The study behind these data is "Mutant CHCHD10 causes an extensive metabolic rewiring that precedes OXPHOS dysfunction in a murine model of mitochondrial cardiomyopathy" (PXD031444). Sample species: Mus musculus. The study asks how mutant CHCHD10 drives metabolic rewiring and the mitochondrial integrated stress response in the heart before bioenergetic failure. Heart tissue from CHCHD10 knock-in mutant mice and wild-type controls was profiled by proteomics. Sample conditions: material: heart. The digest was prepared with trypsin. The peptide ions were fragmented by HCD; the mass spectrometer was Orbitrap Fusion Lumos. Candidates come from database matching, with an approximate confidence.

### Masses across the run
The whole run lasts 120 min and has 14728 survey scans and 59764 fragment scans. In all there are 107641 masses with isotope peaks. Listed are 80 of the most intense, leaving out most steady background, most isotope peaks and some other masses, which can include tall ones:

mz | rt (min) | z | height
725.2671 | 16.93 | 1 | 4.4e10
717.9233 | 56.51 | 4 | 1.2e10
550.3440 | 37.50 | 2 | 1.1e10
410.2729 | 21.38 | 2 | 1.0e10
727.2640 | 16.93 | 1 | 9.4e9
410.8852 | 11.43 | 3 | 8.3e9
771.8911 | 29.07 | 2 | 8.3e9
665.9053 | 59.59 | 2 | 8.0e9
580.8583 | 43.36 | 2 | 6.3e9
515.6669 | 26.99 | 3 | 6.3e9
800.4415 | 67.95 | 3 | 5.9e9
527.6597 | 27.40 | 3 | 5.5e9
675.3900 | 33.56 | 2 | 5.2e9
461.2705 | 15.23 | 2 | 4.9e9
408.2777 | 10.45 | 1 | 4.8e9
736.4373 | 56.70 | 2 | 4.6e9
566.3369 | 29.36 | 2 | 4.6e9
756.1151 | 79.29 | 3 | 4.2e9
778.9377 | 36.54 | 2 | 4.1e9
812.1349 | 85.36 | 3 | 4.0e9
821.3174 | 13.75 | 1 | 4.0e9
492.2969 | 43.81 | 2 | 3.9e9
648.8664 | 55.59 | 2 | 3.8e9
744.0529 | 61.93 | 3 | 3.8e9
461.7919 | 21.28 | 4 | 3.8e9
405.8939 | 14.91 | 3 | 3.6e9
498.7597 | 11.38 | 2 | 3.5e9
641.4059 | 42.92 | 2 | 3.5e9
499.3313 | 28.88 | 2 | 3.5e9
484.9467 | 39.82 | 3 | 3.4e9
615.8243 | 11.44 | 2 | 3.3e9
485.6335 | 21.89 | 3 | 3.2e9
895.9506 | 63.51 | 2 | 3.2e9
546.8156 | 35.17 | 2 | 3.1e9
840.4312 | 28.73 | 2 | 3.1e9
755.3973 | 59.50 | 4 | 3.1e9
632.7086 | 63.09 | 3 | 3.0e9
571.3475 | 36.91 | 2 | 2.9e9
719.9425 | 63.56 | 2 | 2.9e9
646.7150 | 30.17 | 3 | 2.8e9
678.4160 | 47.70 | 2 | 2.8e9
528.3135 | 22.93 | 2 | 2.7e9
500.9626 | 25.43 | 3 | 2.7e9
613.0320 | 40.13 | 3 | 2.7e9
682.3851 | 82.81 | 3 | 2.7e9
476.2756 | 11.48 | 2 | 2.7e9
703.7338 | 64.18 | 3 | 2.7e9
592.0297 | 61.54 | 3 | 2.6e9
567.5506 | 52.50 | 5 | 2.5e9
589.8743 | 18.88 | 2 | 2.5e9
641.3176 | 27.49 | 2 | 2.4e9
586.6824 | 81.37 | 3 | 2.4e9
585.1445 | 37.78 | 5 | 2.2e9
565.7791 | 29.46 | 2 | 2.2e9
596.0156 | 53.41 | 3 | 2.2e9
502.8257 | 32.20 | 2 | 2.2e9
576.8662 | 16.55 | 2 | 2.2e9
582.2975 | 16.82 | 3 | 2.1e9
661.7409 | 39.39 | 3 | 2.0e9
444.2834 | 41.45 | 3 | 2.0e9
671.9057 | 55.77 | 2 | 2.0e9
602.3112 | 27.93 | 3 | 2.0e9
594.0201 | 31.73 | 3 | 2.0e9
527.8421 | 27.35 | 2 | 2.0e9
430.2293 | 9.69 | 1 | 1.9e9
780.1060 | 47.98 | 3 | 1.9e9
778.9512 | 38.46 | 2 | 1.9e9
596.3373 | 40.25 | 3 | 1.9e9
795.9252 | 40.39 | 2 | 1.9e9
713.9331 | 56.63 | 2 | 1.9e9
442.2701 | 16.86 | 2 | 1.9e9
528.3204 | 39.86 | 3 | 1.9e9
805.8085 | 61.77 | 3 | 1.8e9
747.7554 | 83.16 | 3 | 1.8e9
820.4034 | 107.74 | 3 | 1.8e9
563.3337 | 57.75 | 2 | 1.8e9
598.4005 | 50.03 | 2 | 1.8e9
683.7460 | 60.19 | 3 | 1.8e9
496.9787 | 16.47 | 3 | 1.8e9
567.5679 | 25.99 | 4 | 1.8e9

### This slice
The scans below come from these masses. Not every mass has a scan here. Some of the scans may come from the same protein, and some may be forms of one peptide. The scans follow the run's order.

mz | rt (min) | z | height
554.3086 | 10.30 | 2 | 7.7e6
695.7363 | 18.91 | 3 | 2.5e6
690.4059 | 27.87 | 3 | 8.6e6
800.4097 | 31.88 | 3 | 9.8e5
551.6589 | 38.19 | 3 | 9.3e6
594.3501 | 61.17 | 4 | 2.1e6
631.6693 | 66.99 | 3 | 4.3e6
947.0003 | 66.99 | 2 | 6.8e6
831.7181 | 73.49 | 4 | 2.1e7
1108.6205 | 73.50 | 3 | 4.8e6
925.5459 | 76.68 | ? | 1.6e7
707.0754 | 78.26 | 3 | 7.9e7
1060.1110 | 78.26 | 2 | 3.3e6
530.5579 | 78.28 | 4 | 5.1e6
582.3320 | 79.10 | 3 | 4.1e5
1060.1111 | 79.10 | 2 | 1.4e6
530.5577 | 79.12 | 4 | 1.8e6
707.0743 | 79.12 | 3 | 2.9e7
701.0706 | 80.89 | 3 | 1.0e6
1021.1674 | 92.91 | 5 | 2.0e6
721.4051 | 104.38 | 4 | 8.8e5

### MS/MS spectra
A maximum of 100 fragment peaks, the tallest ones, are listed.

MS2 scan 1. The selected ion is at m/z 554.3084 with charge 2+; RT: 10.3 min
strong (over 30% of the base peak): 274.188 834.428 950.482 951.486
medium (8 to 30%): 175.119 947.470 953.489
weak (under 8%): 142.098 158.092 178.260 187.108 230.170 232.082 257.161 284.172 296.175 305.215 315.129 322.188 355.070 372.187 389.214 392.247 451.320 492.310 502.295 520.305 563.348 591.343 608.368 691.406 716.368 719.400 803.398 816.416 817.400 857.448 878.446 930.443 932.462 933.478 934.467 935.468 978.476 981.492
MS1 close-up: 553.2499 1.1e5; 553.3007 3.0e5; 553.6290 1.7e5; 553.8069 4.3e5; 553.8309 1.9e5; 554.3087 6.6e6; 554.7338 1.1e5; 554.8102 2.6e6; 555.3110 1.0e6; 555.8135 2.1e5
Interpretation: unidentified

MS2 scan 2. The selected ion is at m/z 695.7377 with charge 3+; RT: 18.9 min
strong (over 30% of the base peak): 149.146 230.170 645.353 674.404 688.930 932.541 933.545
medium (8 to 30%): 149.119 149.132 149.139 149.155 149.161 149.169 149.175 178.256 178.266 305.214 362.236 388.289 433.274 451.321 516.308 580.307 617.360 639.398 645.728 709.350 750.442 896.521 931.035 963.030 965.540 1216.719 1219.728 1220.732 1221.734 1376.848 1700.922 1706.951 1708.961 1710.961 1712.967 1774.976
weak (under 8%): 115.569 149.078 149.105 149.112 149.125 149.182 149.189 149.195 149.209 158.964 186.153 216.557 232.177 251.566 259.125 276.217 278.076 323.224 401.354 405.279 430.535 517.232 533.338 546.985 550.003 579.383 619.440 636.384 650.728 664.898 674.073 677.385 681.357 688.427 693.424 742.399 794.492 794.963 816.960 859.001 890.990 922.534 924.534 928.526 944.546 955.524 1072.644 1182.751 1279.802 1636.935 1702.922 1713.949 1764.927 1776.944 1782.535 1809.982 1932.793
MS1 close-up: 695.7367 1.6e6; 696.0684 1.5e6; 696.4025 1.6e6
Interpretation: (+304.21)-GAM(+15.99)EPPK(+304.21)GNQK(+304.21)
Estimated confidence: very high, 99%
Other contenders: none
Fragment assignments:
ion	m/z
tag ion	305.21
b1	362.24
a2	405.28
b2	433.27
y1	451.32
b3-CH4SO	516.31
y2	579.38
b3	580.31
b4-CH4SO	645.35
precursor-CH4SO^3	674.40
a4	681.36
y7^2	688.93
y3	693.42
b4	709.35
y4	750.44
y5	1182.75
y6	1279.80
y7	1376.85
y10-NH3	1706.95

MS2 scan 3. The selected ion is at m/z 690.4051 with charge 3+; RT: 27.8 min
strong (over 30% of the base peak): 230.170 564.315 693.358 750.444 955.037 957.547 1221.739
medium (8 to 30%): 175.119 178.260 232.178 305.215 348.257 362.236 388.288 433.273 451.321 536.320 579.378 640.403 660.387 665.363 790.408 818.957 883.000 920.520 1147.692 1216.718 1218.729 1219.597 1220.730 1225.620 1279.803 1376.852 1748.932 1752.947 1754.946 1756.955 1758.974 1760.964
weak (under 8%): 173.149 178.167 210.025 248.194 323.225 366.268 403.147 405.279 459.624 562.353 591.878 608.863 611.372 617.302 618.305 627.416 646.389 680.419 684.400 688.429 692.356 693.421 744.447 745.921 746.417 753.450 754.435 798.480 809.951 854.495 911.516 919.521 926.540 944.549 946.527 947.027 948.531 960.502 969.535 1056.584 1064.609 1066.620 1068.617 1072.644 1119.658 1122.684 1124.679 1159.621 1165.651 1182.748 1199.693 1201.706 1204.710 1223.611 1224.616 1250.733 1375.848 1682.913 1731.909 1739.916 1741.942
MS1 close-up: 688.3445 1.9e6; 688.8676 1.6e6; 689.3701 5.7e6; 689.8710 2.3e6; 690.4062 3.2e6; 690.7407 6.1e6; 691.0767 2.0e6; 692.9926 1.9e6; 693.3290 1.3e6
Compared with scan 2, this peptide measures about 16.00 Da lighter. Shared peaks include that scan's b2, y1, y2, y3, y4, y5, y6 and y7. Moved by the same mass: scan 2's b3 to 564.32, b4 to 693.36.
Interpretation: (+304.21)-GAMEPPK(+304.21)GNQK(+304.21)
Estimated confidence: very high, 99%
Other contenders: none
Fragment assignments:
ion	m/z
tag ion	305.22
b1	362.24
a2	405.28
b2	433.27
y1	451.32
a3	536.32
y2-NH3	562.35
b3	564.32
y2	579.38
y5^2	591.88
int. PPK(+304.21)	627.42
y6^2	640.40
b7^2	660.39
a4	665.36
y7-NH3^2	680.42
precursor-H2O^3	684.40
b4	693.36
y3	693.42
y8-H2O^2	744.45
b9^2	745.92
b9^2+i	746.42
y4	750.44
y8^2	753.45
b5	790.41
int. PPK(+304.21)GN	798.48
b10^2	809.95
y10^2	854.50
int. PPK(+304.21)GNQ	926.54
y5	1182.75
y6	1279.80
y7	1376.85

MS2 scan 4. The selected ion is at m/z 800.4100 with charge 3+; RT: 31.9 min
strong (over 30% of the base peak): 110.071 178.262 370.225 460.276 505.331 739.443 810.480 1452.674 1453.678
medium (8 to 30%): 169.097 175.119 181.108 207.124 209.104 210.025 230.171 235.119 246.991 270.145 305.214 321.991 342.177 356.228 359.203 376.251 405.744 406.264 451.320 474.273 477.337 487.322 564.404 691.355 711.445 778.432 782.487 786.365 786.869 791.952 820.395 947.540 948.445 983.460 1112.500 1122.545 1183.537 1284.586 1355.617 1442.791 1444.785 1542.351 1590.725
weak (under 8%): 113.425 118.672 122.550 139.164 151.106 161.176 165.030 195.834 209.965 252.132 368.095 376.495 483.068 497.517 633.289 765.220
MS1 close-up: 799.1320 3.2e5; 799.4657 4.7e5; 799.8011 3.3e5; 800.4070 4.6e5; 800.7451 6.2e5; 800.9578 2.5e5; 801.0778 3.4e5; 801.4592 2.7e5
Interpretation: (+304.21)-TVPHAHPATAEYEFANPSR
Estimated confidence: very high, 99%
Other contenders: none
Fragment assignments:
ion	m/z
imm(H)	110.07
int. PA	169.10
y1	175.12
int. HA-CO	181.11
int. PH-CO	207.12
int. HA	209.10
int. PH	235.12
int. PAT-H2O	252.13
int. PAT	270.15
tag ion	305.21
y3-NH3	342.18
y3	359.20
b4^2	370.23
b5^2	405.74
b1	406.26
b6^2	474.27
a2	477.34
b2-H2O	487.32
b2	505.33
int. PATAEY	633.29
y6	691.36
a4	711.45
b4	739.44
a5	782.49
y14-H2O^2	786.37
y14-H2O^2+i	786.87
b5	810.48
y7	820.40
b6	947.54
y8	983.46
y9	1112.50
y10	1183.54
y11	1284.59
y12	1355.62
y13	1452.67
y13+i	1453.68

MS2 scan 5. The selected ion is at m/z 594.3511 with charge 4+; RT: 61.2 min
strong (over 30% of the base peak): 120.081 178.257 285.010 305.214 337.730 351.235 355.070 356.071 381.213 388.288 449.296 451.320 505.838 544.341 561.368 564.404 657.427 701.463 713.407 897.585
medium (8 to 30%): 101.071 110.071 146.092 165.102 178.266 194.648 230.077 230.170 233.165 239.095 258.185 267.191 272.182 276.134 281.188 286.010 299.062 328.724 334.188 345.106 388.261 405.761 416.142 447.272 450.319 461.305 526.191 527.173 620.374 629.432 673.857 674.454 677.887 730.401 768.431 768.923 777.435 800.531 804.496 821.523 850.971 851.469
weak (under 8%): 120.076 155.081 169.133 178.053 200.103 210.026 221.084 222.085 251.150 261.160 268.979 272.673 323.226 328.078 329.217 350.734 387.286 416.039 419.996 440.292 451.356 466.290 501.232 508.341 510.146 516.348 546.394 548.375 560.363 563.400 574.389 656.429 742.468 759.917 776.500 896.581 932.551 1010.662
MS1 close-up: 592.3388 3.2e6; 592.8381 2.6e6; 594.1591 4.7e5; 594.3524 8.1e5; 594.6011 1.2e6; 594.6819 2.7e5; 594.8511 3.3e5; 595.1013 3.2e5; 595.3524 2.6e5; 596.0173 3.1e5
Interpretation: QK(+304.21)LFQADNDLPVHLK(+304.21)
Estimated confidence: very high, 99%
Other contenders: none
Fragment assignments:
ion	m/z
a1	101.07
imm(H)	110.07
imm(F)	120.08
int. QA	200.10
int. DN	230.08
int. LF-CO	233.17
int. HL	251.15
int. LF	261.16
b2-H2O^2	272.18
b2-NH3^2	272.67
int. FQ	276.13
b2^2	281.19
tag ion	305.21
b3-H2O^2	328.72
b3-NH3^2	329.22
int. PVH	334.19
b3^2	337.73
int. DND	345.11
y3^2	351.24
int. ADND	416.14
int. LPVH	447.27
y5^2	449.30
y1	451.32
b5-H2O^2	466.29
y6^2	505.84
b2-NH3	544.34
y2-H2O	546.39
b2	561.37
y2	564.40
y8^2	620.37
b3-NH3	657.43
b9-H2O^2	673.86
b3	674.45
y9^2	677.89
y3	701.46
y10^2	713.41
b10-H2O^2	730.40
y11-H2O^2	768.43
y11-NH3^2	768.92
y11^2	777.44
y4	800.53
b4-NH3	804.50
b4	821.52
y12^2	850.97
y12^2+i	851.47
y5	897.59
b5-NH3	932.55
y6	1010.66

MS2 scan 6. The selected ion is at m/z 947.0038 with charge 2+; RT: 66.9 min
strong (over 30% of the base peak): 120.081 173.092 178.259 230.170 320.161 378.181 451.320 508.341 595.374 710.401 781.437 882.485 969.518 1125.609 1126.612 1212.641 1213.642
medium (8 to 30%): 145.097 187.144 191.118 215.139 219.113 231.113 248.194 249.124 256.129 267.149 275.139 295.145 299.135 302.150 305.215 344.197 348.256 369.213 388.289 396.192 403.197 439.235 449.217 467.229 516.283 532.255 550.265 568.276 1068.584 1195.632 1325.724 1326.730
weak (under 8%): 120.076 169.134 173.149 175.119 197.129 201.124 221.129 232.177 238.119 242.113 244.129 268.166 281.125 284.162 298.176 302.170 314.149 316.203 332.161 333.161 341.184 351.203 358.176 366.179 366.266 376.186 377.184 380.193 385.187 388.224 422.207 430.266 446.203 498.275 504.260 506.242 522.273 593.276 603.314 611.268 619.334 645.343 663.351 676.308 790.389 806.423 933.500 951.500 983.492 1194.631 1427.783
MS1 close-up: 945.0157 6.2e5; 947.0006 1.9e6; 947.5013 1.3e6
Interpretation: TAFFTISGVSTADSGK(+304.21)
Estimated confidence: very high, 99%
Other contenders: none
Fragment assignments:
ion	m/z
imm(F)	120.08
a2	145.10
b2	173.09
int. TI-CO	187.14
int. AF-CO	191.12
int. TI-H2O	197.13
int. IS	201.12
int. TI	215.14
int. AF	219.11
int. FT-CO	221.13
int. FT-H2O	231.11
int. SGV	244.13
int. FT	249.12
int. FF-CO	267.15
int. TIS-H2O	284.16
int. FF	295.15
b3-H2O	302.15
int. TIS	302.17
tag ion	305.22
b3	320.16
int. AFF	366.18
int. FFT-H2O	378.18
int. FFT	396.19
a4	439.24
b4-H2O	449.22
y1	451.32
b4	467.23
y2	508.34
b5-H2O	550.27
b5	568.28
y3	595.37
b6-H2O	663.35
y4	710.40
y5	781.44
y6	882.49
y7-H2O	951.50
y7	969.52
y8	1068.58
y9	1125.61
y9+i	1126.61
y10-H2O	1194.63
y10-H2O+i	1195.63
y10	1212.64
y10+i	1213.64
y11	1325.72
y11+i	1326.73

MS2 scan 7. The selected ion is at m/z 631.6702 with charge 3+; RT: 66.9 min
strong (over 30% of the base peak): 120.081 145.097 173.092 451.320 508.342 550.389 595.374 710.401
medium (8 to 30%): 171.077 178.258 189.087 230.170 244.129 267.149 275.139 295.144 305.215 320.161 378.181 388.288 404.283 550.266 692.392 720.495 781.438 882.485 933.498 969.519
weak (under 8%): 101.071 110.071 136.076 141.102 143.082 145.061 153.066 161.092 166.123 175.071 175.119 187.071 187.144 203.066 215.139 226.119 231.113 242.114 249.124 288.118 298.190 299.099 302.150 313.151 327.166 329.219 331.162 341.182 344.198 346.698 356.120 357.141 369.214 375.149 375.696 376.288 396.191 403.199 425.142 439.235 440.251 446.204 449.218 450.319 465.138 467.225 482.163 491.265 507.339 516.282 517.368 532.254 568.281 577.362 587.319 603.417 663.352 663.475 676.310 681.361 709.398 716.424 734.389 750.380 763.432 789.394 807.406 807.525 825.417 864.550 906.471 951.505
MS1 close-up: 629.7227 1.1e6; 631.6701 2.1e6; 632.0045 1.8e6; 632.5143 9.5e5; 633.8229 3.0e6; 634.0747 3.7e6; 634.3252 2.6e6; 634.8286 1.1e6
Same neutral mass as scan 6, in a different charge state and at about the same time. Shared peaks include that scan's b5, y1, y2, y3, y4, y5, y6 and y7.
Interpretation: TAFFTISGVSTADSGK(+304.21)
Estimated confidence: very high, 99%
Other contenders: none
Fragment assignments:
ion	m/z
imm(F)	120.08
int. SG	145.06
a2	145.10
int. ST-CO	161.09
int. ST-H2O	171.08
b2	173.09
int. DS-CO	175.07
int. AD	187.07
int. TI-CO	187.14
int. ST	189.09
int. DS	203.07
int. TI	215.14
int. SGV-H2O	226.12
int. FT-H2O	231.11
int. SGV	244.13
int. FT	249.12
int. FF-CO	267.15
int. TAD	288.12
int. FF	295.14
y3^2	298.19
b3-H2O	302.15
tag ion	305.22
b3	320.16
int. SGVS	331.16
y4-H2O^2	346.70
int. STAD	375.15
int. FFT-H2O	378.18
int. FFT	396.19
a4	439.24
b4-H2O	449.22
y1	451.32
b4	467.23
y2	508.34
b5-H2O	550.27
b5	568.28
y3-H2O	577.36
y3	595.37
b6	681.36
y4-H2O	692.39
y4	710.40
b7-H2O	750.38
y5-H2O	763.43
y5	781.44
b8-H2O	807.41
b8	825.42
y6	882.49
b9-H2O	906.47
y7-H2O	951.51
y7	969.52

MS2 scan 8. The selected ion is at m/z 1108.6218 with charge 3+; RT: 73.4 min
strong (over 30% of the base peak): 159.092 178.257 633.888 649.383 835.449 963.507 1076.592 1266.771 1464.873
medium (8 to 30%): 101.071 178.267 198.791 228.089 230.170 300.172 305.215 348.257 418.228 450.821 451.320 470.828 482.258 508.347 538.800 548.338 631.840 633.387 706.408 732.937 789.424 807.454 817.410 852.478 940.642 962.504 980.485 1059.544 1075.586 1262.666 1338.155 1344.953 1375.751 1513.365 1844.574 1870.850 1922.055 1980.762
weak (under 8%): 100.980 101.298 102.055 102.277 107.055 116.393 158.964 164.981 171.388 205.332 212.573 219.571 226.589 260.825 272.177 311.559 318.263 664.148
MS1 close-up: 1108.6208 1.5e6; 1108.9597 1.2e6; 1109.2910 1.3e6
Interpretation: (+304.21)-SGVTGEQIWLQINEPTPNDK(+304.21)GK(+304.21)
Estimated confidence: very high, 99%
Other contenders: none
Fragment assignments:
ion	m/z
imm(Q)	101.07
imm(E)	102.06
imm(W)	159.09
int. IW-CO	272.18
int. IW	300.17
tag ion	305.22
y1	451.32
y3^2	470.83
y2	508.35
b3	548.34
y6^2	633.89
b4	649.38
b5	706.41
y8^2	732.94
a6	807.45
b6	835.45
y3	940.64
b7	963.51
b8	1076.59
b9	1262.67
y6	1266.77
b10	1375.75
y8	1464.87

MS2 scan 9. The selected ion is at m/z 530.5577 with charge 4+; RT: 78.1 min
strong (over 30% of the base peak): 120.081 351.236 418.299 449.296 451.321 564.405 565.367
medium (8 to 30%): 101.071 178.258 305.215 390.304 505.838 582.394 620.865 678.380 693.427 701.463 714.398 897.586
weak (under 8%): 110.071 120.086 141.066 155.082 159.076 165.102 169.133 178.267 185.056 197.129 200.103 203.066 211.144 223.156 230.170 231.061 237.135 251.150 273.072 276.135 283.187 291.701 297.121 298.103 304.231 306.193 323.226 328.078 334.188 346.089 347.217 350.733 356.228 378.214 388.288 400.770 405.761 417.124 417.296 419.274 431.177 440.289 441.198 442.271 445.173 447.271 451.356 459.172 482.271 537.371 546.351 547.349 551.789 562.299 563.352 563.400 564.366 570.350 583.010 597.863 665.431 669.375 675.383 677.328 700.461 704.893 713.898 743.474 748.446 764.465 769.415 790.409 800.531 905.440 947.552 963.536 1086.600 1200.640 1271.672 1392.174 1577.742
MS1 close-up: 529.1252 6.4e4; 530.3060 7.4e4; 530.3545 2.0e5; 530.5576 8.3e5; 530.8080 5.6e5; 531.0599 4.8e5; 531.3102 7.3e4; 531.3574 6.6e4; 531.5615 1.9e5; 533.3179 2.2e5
Relative to scan 5, the neutral mass is about 255.17 Da lighter. Recurring here: scan 5's y1, y2, y3, y3^2, y4, y5, y5^2 and y6^2.
Interpretation: (+304.21)-LFQADN(+0.98)DLPVHLK(+304.21)
Estimated confidence: very high, 99%
Other contenders: none
Fragment assignments:
ion	m/z
imm(Q)	101.07
imm(H)	110.07
imm(F)	120.08
int. PV-CO	169.13
int. PV	197.13
int. QA	200.10
int. DN(+0.98)-CO	203.07
int. LP	211.14
int. HL-CO	223.16
int. DN(+0.98)	231.06
int. VH	237.14
int. HL	251.15
int. FQ	276.14
tag ion	305.22
int. PVH	334.19
int. DN(+0.98)D	346.09
y3^2	351.24
a1	390.30
y4^2	400.77
int. ADN(+0.98)D	417.12
b1	418.30
int. N(+0.98)DLP	441.20
int. LPVH	447.27
y5^2	449.30
y1	451.32
int. DN(+0.98)DL	459.17
y6^2	505.84
a2	537.37
y7^2	563.35
y2	564.41
b2	565.37
y8^2	620.87
a3	665.43
y9-H2O^2	669.38
y9^2	678.38
b3	693.43
y3	701.46
y10-H2O^2	704.89
y10^2	713.90
y10^2+i	714.40
b4	764.47
y4	800.53
y5	897.59

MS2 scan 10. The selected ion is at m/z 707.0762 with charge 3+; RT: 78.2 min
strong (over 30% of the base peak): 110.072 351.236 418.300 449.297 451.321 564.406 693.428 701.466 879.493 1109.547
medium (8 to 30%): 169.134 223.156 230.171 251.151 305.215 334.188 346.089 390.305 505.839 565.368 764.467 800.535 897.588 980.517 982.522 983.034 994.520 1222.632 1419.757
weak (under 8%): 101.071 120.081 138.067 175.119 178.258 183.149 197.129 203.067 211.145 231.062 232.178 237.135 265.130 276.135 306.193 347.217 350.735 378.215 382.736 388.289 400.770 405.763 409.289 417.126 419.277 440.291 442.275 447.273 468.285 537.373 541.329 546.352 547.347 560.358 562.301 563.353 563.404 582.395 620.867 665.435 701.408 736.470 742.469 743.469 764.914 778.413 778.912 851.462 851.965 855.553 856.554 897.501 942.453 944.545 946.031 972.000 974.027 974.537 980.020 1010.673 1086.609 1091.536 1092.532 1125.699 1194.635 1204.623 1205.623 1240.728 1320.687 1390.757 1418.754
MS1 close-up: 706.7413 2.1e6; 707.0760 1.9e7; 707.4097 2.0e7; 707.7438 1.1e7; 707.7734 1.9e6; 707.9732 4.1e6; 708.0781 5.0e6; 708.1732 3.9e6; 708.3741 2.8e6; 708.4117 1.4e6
The same neutral mass as scan 9, at another charge and at about the same time. Recurring here: scan 9's y3^2, y4, y4^2, y5, y5^2, y6^2, y7^2 and y8^2.
Interpretation: (+304.21)-LFQADN(+0.98)DLPVHLK(+304.21)
Estimated confidence: very high, 99%
Other contenders: none
Fragment assignments:
ion	m/z
imm(Q)	101.07
imm(H)	110.07
imm(F)	120.08
int. PV-CO	169.13
int. LP-CO	183.15
int. PV	197.13
int. DN(+0.98)-CO	203.07
int. LP	211.15
int. HL-CO	223.16
int. DN(+0.98)	231.06
int. VH	237.14
int. HL	251.15
int. FQ	276.14
tag ion	305.22
int. PVH	334.19
int. DN(+0.98)D	346.09
y3^2	351.24
a1	390.31
y4^2	400.77
int. ADN(+0.98)D	417.13
b1	418.30
int. LPVH	447.27
y5^2	449.30
y1	451.32
y6^2	505.84
a2	537.37
y7^2	563.35
y2	564.41
b2	565.37
y8^2	620.87
a3	665.44
b3	693.43
y3	701.47
a4	736.47
b4	764.47
b11^2	778.41
b11^2+i	778.91
y4	800.54
y12^2	851.46
y12^2+i	851.97
b5	879.49
y5	897.59
b6	994.52
y6	1010.67
b7-H2O	1091.54
b7-H2O+i	1092.53
b7	1109.55
y7	1125.70
a8	1194.64
b8-H2O	1204.62
b8-H2O+i	1205.62
b8	1222.63
y8	1240.73
a10	1390.76
b10	1418.75
b10+i	1419.76

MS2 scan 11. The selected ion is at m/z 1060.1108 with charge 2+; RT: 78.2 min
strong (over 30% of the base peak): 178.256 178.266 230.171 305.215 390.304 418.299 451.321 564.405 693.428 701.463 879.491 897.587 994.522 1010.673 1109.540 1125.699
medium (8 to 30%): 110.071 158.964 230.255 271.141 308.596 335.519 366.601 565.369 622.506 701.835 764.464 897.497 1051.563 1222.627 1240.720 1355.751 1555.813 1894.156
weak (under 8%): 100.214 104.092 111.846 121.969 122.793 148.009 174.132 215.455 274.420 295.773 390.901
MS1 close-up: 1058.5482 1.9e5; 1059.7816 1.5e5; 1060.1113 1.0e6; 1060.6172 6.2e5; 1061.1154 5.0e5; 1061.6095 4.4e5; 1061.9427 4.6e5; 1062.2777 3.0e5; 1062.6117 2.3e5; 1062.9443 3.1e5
Same neutral mass as scan 10, at another charge and at about the same time. Recurring here: scan 10's b8, y1, y2, y3, y5, y6, y7 and y8.
Interpretation: (+304.21)-LFQADN(+0.98)DLPVHLK(+304.21)
Estimated confidence: very high, 99%
Other contenders: none
Fragment assignments:
ion	m/z
imm(H)	110.07
tag ion	305.22
a1	390.30
b1	418.30
y1	451.32
y2	564.41
b2	565.37
b3	693.43
y3	701.46
b4	764.46
b5	879.49
y5	897.59
b6	994.52
y6	1010.67
b7	1109.54
y7	1125.70
b8	1222.63
y8	1240.72
y9	1355.75
b11	1555.81

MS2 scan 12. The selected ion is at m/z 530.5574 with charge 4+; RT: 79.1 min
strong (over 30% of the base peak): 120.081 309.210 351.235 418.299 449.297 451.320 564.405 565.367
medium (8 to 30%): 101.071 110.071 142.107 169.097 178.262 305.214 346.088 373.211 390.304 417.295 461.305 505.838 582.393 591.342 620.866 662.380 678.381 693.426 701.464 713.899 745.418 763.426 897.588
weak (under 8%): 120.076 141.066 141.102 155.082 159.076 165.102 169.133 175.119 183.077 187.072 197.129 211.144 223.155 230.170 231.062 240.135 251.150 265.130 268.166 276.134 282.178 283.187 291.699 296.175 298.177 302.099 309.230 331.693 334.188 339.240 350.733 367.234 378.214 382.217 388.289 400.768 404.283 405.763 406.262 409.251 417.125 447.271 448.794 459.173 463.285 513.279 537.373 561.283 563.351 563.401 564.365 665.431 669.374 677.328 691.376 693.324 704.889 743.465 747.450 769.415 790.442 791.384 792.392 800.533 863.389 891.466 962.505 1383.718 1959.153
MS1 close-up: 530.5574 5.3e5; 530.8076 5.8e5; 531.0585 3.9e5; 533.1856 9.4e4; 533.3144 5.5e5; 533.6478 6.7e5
The same precursor as scan 9. The peaks in common include scan 9's y4^2, y5, y5^2, y6^2, y7^2, y8^2, y9^2 and y10^2.
Interpretation: (+304.21)-LFQADN(+0.98)DLPVHLK(+304.21)
Estimated confidence: very high, 99%
Other contenders: none
Fragment assignments:
ion	m/z
imm(Q)	101.07
imm(H)	110.07
imm(F)	120.08
int. AD-CO	159.08
int. PV-CO	169.13
int. AD	187.07
int. PV	197.13
int. LP	211.14
int. HL-CO	223.16
int. DN(+0.98)	231.06
int. HL	251.15
int. FQ	276.13
int. ADN(+0.98)	302.10
tag ion	305.21
int. PVH	334.19
int. DN(+0.98)D	346.09
y3^2	351.24
a1	390.30
y4^2	400.77
int. ADN(+0.98)D	417.13
b1	418.30
int. LPVH	447.27
y5^2	449.30
y1	451.32
int. DN(+0.98)DL	459.17
y6^2	505.84
a2	537.37
y7^2	563.35
y2	564.41
b2	565.37
y8^2	620.87
a3	665.43
y9-H2O^2	669.37
y9^2	678.38
b3	693.43
y3	701.46
y10-H2O^2	704.89
y10^2	713.90
y4	800.53
y5	897.59

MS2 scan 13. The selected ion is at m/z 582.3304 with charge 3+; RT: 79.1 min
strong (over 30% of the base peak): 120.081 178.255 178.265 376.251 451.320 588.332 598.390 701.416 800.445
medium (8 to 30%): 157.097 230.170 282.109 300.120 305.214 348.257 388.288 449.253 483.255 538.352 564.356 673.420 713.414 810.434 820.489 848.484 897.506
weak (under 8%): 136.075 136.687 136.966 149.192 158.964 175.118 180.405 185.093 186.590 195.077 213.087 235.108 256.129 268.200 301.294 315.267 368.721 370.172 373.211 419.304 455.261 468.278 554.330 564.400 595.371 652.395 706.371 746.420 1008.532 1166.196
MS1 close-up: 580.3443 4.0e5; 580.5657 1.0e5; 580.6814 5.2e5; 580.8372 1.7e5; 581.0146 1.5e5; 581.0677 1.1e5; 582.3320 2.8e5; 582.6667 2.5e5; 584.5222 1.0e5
Interpretation: (+304.21)-APDLFPSDFK(+304.21)
Estimated confidence: very high, 99%
Other contenders: none
Fragment assignments:
ion	m/z
imm(F)	120.08
int. PS-CO	157.10
int. PS	185.09
int. PD	213.09
int. PSD-H2O	282.11
int. PSD	300.12
tag ion	305.21
a1	348.26
b1	376.25
y5^2	449.25
y1	451.32
b3	588.33
y2	598.39
a4	673.42
b4	701.42
y3	713.41
y4	800.45
a5	820.49
b5	848.48
y5	897.51

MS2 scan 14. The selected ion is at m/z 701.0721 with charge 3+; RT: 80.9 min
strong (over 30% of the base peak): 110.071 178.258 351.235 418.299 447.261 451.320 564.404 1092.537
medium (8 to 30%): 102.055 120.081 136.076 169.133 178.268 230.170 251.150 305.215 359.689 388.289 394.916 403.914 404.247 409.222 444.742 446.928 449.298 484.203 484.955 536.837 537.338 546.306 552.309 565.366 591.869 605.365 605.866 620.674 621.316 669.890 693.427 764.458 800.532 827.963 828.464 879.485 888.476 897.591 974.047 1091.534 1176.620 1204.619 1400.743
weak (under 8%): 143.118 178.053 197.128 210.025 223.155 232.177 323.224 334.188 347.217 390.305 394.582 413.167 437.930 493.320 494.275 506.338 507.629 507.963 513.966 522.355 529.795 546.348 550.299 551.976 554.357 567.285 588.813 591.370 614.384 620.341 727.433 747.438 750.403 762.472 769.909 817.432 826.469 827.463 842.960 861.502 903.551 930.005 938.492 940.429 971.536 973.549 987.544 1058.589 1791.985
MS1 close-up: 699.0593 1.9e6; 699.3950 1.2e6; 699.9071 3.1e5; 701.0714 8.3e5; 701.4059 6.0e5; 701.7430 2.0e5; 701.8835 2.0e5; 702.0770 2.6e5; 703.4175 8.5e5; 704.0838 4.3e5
Compared with scan 12, this peptide measures about 18.01 Da lighter. Shared peaks include that scan's b2, b3, y1, y2, y3^2, y4, y5 and y5^2.
Interpretation: (+304.21)-LFQADN(-17.03)DLPVHLK(+304.21)
Estimated confidence: moderate, 75%
Other contenders: none
Fragment assignments:
ion	m/z
imm(H)	110.07
imm(F)	120.08
tag ion	305.22
int. PVH	334.19
y3^2	351.24
a1	390.31
b1	418.30
y5^2	449.30
y1	451.32
y2	564.40
b2	565.37
b3	693.43
b4-NH3	747.44
b4	764.46
y4	800.53
b12-NH3^2	817.43
b5	879.49
y5	897.59
b7	1091.53
b7+i	1092.54
a8	1176.62
b8	1204.62
b10	1400.74

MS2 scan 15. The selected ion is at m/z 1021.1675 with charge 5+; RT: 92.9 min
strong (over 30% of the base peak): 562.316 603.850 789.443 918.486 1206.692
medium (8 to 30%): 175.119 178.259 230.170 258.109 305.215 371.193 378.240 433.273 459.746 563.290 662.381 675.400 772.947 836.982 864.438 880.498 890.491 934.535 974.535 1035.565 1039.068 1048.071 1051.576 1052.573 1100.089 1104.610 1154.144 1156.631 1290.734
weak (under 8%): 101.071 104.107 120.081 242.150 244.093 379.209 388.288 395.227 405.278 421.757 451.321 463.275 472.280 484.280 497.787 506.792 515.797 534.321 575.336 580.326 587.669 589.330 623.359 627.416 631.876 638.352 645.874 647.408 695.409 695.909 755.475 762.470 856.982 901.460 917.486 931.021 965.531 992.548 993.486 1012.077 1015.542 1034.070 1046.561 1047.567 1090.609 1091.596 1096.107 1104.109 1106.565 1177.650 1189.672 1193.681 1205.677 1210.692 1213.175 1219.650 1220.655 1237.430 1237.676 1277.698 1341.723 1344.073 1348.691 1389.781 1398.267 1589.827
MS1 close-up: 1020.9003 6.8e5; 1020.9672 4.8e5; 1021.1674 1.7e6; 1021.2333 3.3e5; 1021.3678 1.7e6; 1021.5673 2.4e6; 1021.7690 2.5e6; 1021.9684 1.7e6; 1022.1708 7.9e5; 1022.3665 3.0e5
Interpretation: (+304.21)-QELNEPPK(+304.21)QSTSFLVLQEILESDGK(+304.21)GDPNK(+304.21)PSGFR
Estimated confidence: very high, 99%
Other contenders: none
Fragment assignments:
ion	m/z
imm(Q)	101.07
imm(F)	120.08
y1	175.12
int. LQ	242.15
int. NE	244.09
int. QE	258.11
tag ion	305.22
int. LQE	371.19
y3	379.21
a1	405.28
b1	433.27
int. LQEI	484.28
a2	534.32
b2	562.32
y5	563.29
y8^2	603.85
y12^3	623.36
int. PPK(+304.21)	627.42
a3	647.41
int. DGK(+304.21)G	662.38
b3	675.40
int. PPK(+304.21)Q	755.48
b8^2	772.95
b4	789.44
b9^2	836.98
b10^2	880.50
a5	890.49
b5-NH3	901.46
b5	918.49
b11^2	931.02
y12^2	934.54
y21^3	965.53
b12^2	974.54
b6	1015.54
y14^2	1035.57
b13-H2O^2	1039.07
b13^2	1048.07
b14-NH3^2	1096.11
y15^2	1100.09
b14^2	1104.61
b15^2	1154.14
y16^2	1156.63
y8-NH3	1189.67
y8	1206.69
b16^2	1210.69
y17^2	1213.18
y18^2	1277.70
y19^2	1341.72
y20^2	1398.27

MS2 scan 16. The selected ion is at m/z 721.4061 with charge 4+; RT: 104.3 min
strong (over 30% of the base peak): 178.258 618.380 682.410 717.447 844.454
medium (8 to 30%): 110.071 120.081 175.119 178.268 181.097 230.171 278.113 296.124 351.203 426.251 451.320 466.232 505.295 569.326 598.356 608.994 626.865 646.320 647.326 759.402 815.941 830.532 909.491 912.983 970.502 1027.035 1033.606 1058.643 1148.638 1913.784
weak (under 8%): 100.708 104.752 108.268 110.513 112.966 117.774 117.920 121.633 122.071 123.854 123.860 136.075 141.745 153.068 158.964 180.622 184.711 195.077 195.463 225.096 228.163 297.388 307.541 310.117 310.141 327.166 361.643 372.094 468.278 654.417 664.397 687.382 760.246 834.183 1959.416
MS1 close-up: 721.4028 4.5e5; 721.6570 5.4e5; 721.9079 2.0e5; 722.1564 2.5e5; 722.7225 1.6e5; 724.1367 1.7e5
Interpretation: (+304.21)-AELVLLDHGLYQFLDEK(+304.21)DR
Estimated confidence: very high, 99%
Other contenders: none
Fragment assignments:
ion	m/z
imm(H)	110.07
imm(F)	120.08
imm(Y)	136.08
y1	175.12
int. DHG	310.12
y4^2	426.25
b2	505.30
b8^2	598.36
y12^3	608.99
b3	618.38
b9^2	626.87
b4	717.45
y9^2	759.40
y10^2	815.94
b5	830.53
y11^2	844.45
y12^2	912.98
y13^2	970.50
y14^2	1027.04
b7	1058.64

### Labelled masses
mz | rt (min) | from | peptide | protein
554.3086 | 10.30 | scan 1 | unknown | -
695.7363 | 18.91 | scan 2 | (+304.21)-GAM(+15.99)EPPK(+304.21)GNQK(+304.21) | Myom1
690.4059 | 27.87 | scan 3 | (+304.21)-GAMEPPK(+304.21)GNQK(+304.21) | Myom1
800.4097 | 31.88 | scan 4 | (+304.21)-TVPHAHPATAEYEFANPSR | Hspb2
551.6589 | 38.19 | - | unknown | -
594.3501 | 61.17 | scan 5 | QK(+304.21)LFQADNDLPVHLK(+304.21) | Cox7a1
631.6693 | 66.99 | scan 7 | TAFFTISGVSTADSGK(+304.21) | Myom1
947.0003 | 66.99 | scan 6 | TAFFTISGVSTADSGK(+304.21) | Myom1
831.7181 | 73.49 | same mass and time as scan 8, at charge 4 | (+304.21)-SGVTGEQIWLQINEPTPNDK(+304.21)GK(+304.21) | Myom1
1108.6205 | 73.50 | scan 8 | (+304.21)-SGVTGEQIWLQINEPTPNDK(+304.21)GK(+304.21) | Myom1
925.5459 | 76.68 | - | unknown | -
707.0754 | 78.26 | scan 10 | (+304.21)-LFQADN(+0.98)DLPVHLK(+304.21) | Cox7a1
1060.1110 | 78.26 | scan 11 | (+304.21)-LFQADN(+0.98)DLPVHLK(+304.21) | Cox7a1
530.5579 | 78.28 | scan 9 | (+304.21)-LFQADN(+0.98)DLPVHLK(+304.21) | Cox7a1
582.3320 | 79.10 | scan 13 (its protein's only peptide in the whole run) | (+304.21)-APDLFPSDFK(+304.21) | Gtf2b (rests on one peptide)
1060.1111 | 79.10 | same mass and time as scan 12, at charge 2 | (+304.21)-LFQADN(+0.98)DLPVHLK(+304.21) | Cox7a1
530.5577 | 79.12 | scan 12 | (+304.21)-LFQADN(+0.98)DLPVHLK(+304.21) | Cox7a1
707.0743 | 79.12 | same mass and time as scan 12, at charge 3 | (+304.21)-LFQADN(+0.98)DLPVHLK(+304.21) | Cox7a1
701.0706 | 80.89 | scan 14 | (+304.21)-LFQADN(-17.03)DLPVHLK(+304.21) (uncertain) | Cox7a1, if the peptide is right
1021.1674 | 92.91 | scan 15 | (+304.21)-QELNEPPK(+304.21)QSTSFLVLQEILESDGK(+304.21)GDPNK(+304.21)PSGFR | Pdlim1
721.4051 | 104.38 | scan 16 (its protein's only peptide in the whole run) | (+304.21)-AELVLLDHGLYQFLDEK(+304.21)DR | Adck5 (rests on one peptide)

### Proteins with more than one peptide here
- Scans 2, 3, 6, 7 and 8: 3 peptides of Myomesin-1 (Myom1, Q62234). These scans cover residues 1489-1510, 1610-1625 and 1655-1665 of its 1667 residues.
- Scans 5, 9, 10, 11 and 12: 2 peptides of Cytochrome c oxidase subunit 7A1, mitochondrial (Cox7a1, P56392). These scans cover residues 30-44 of its 80 residues. Scan 14 may belong here too.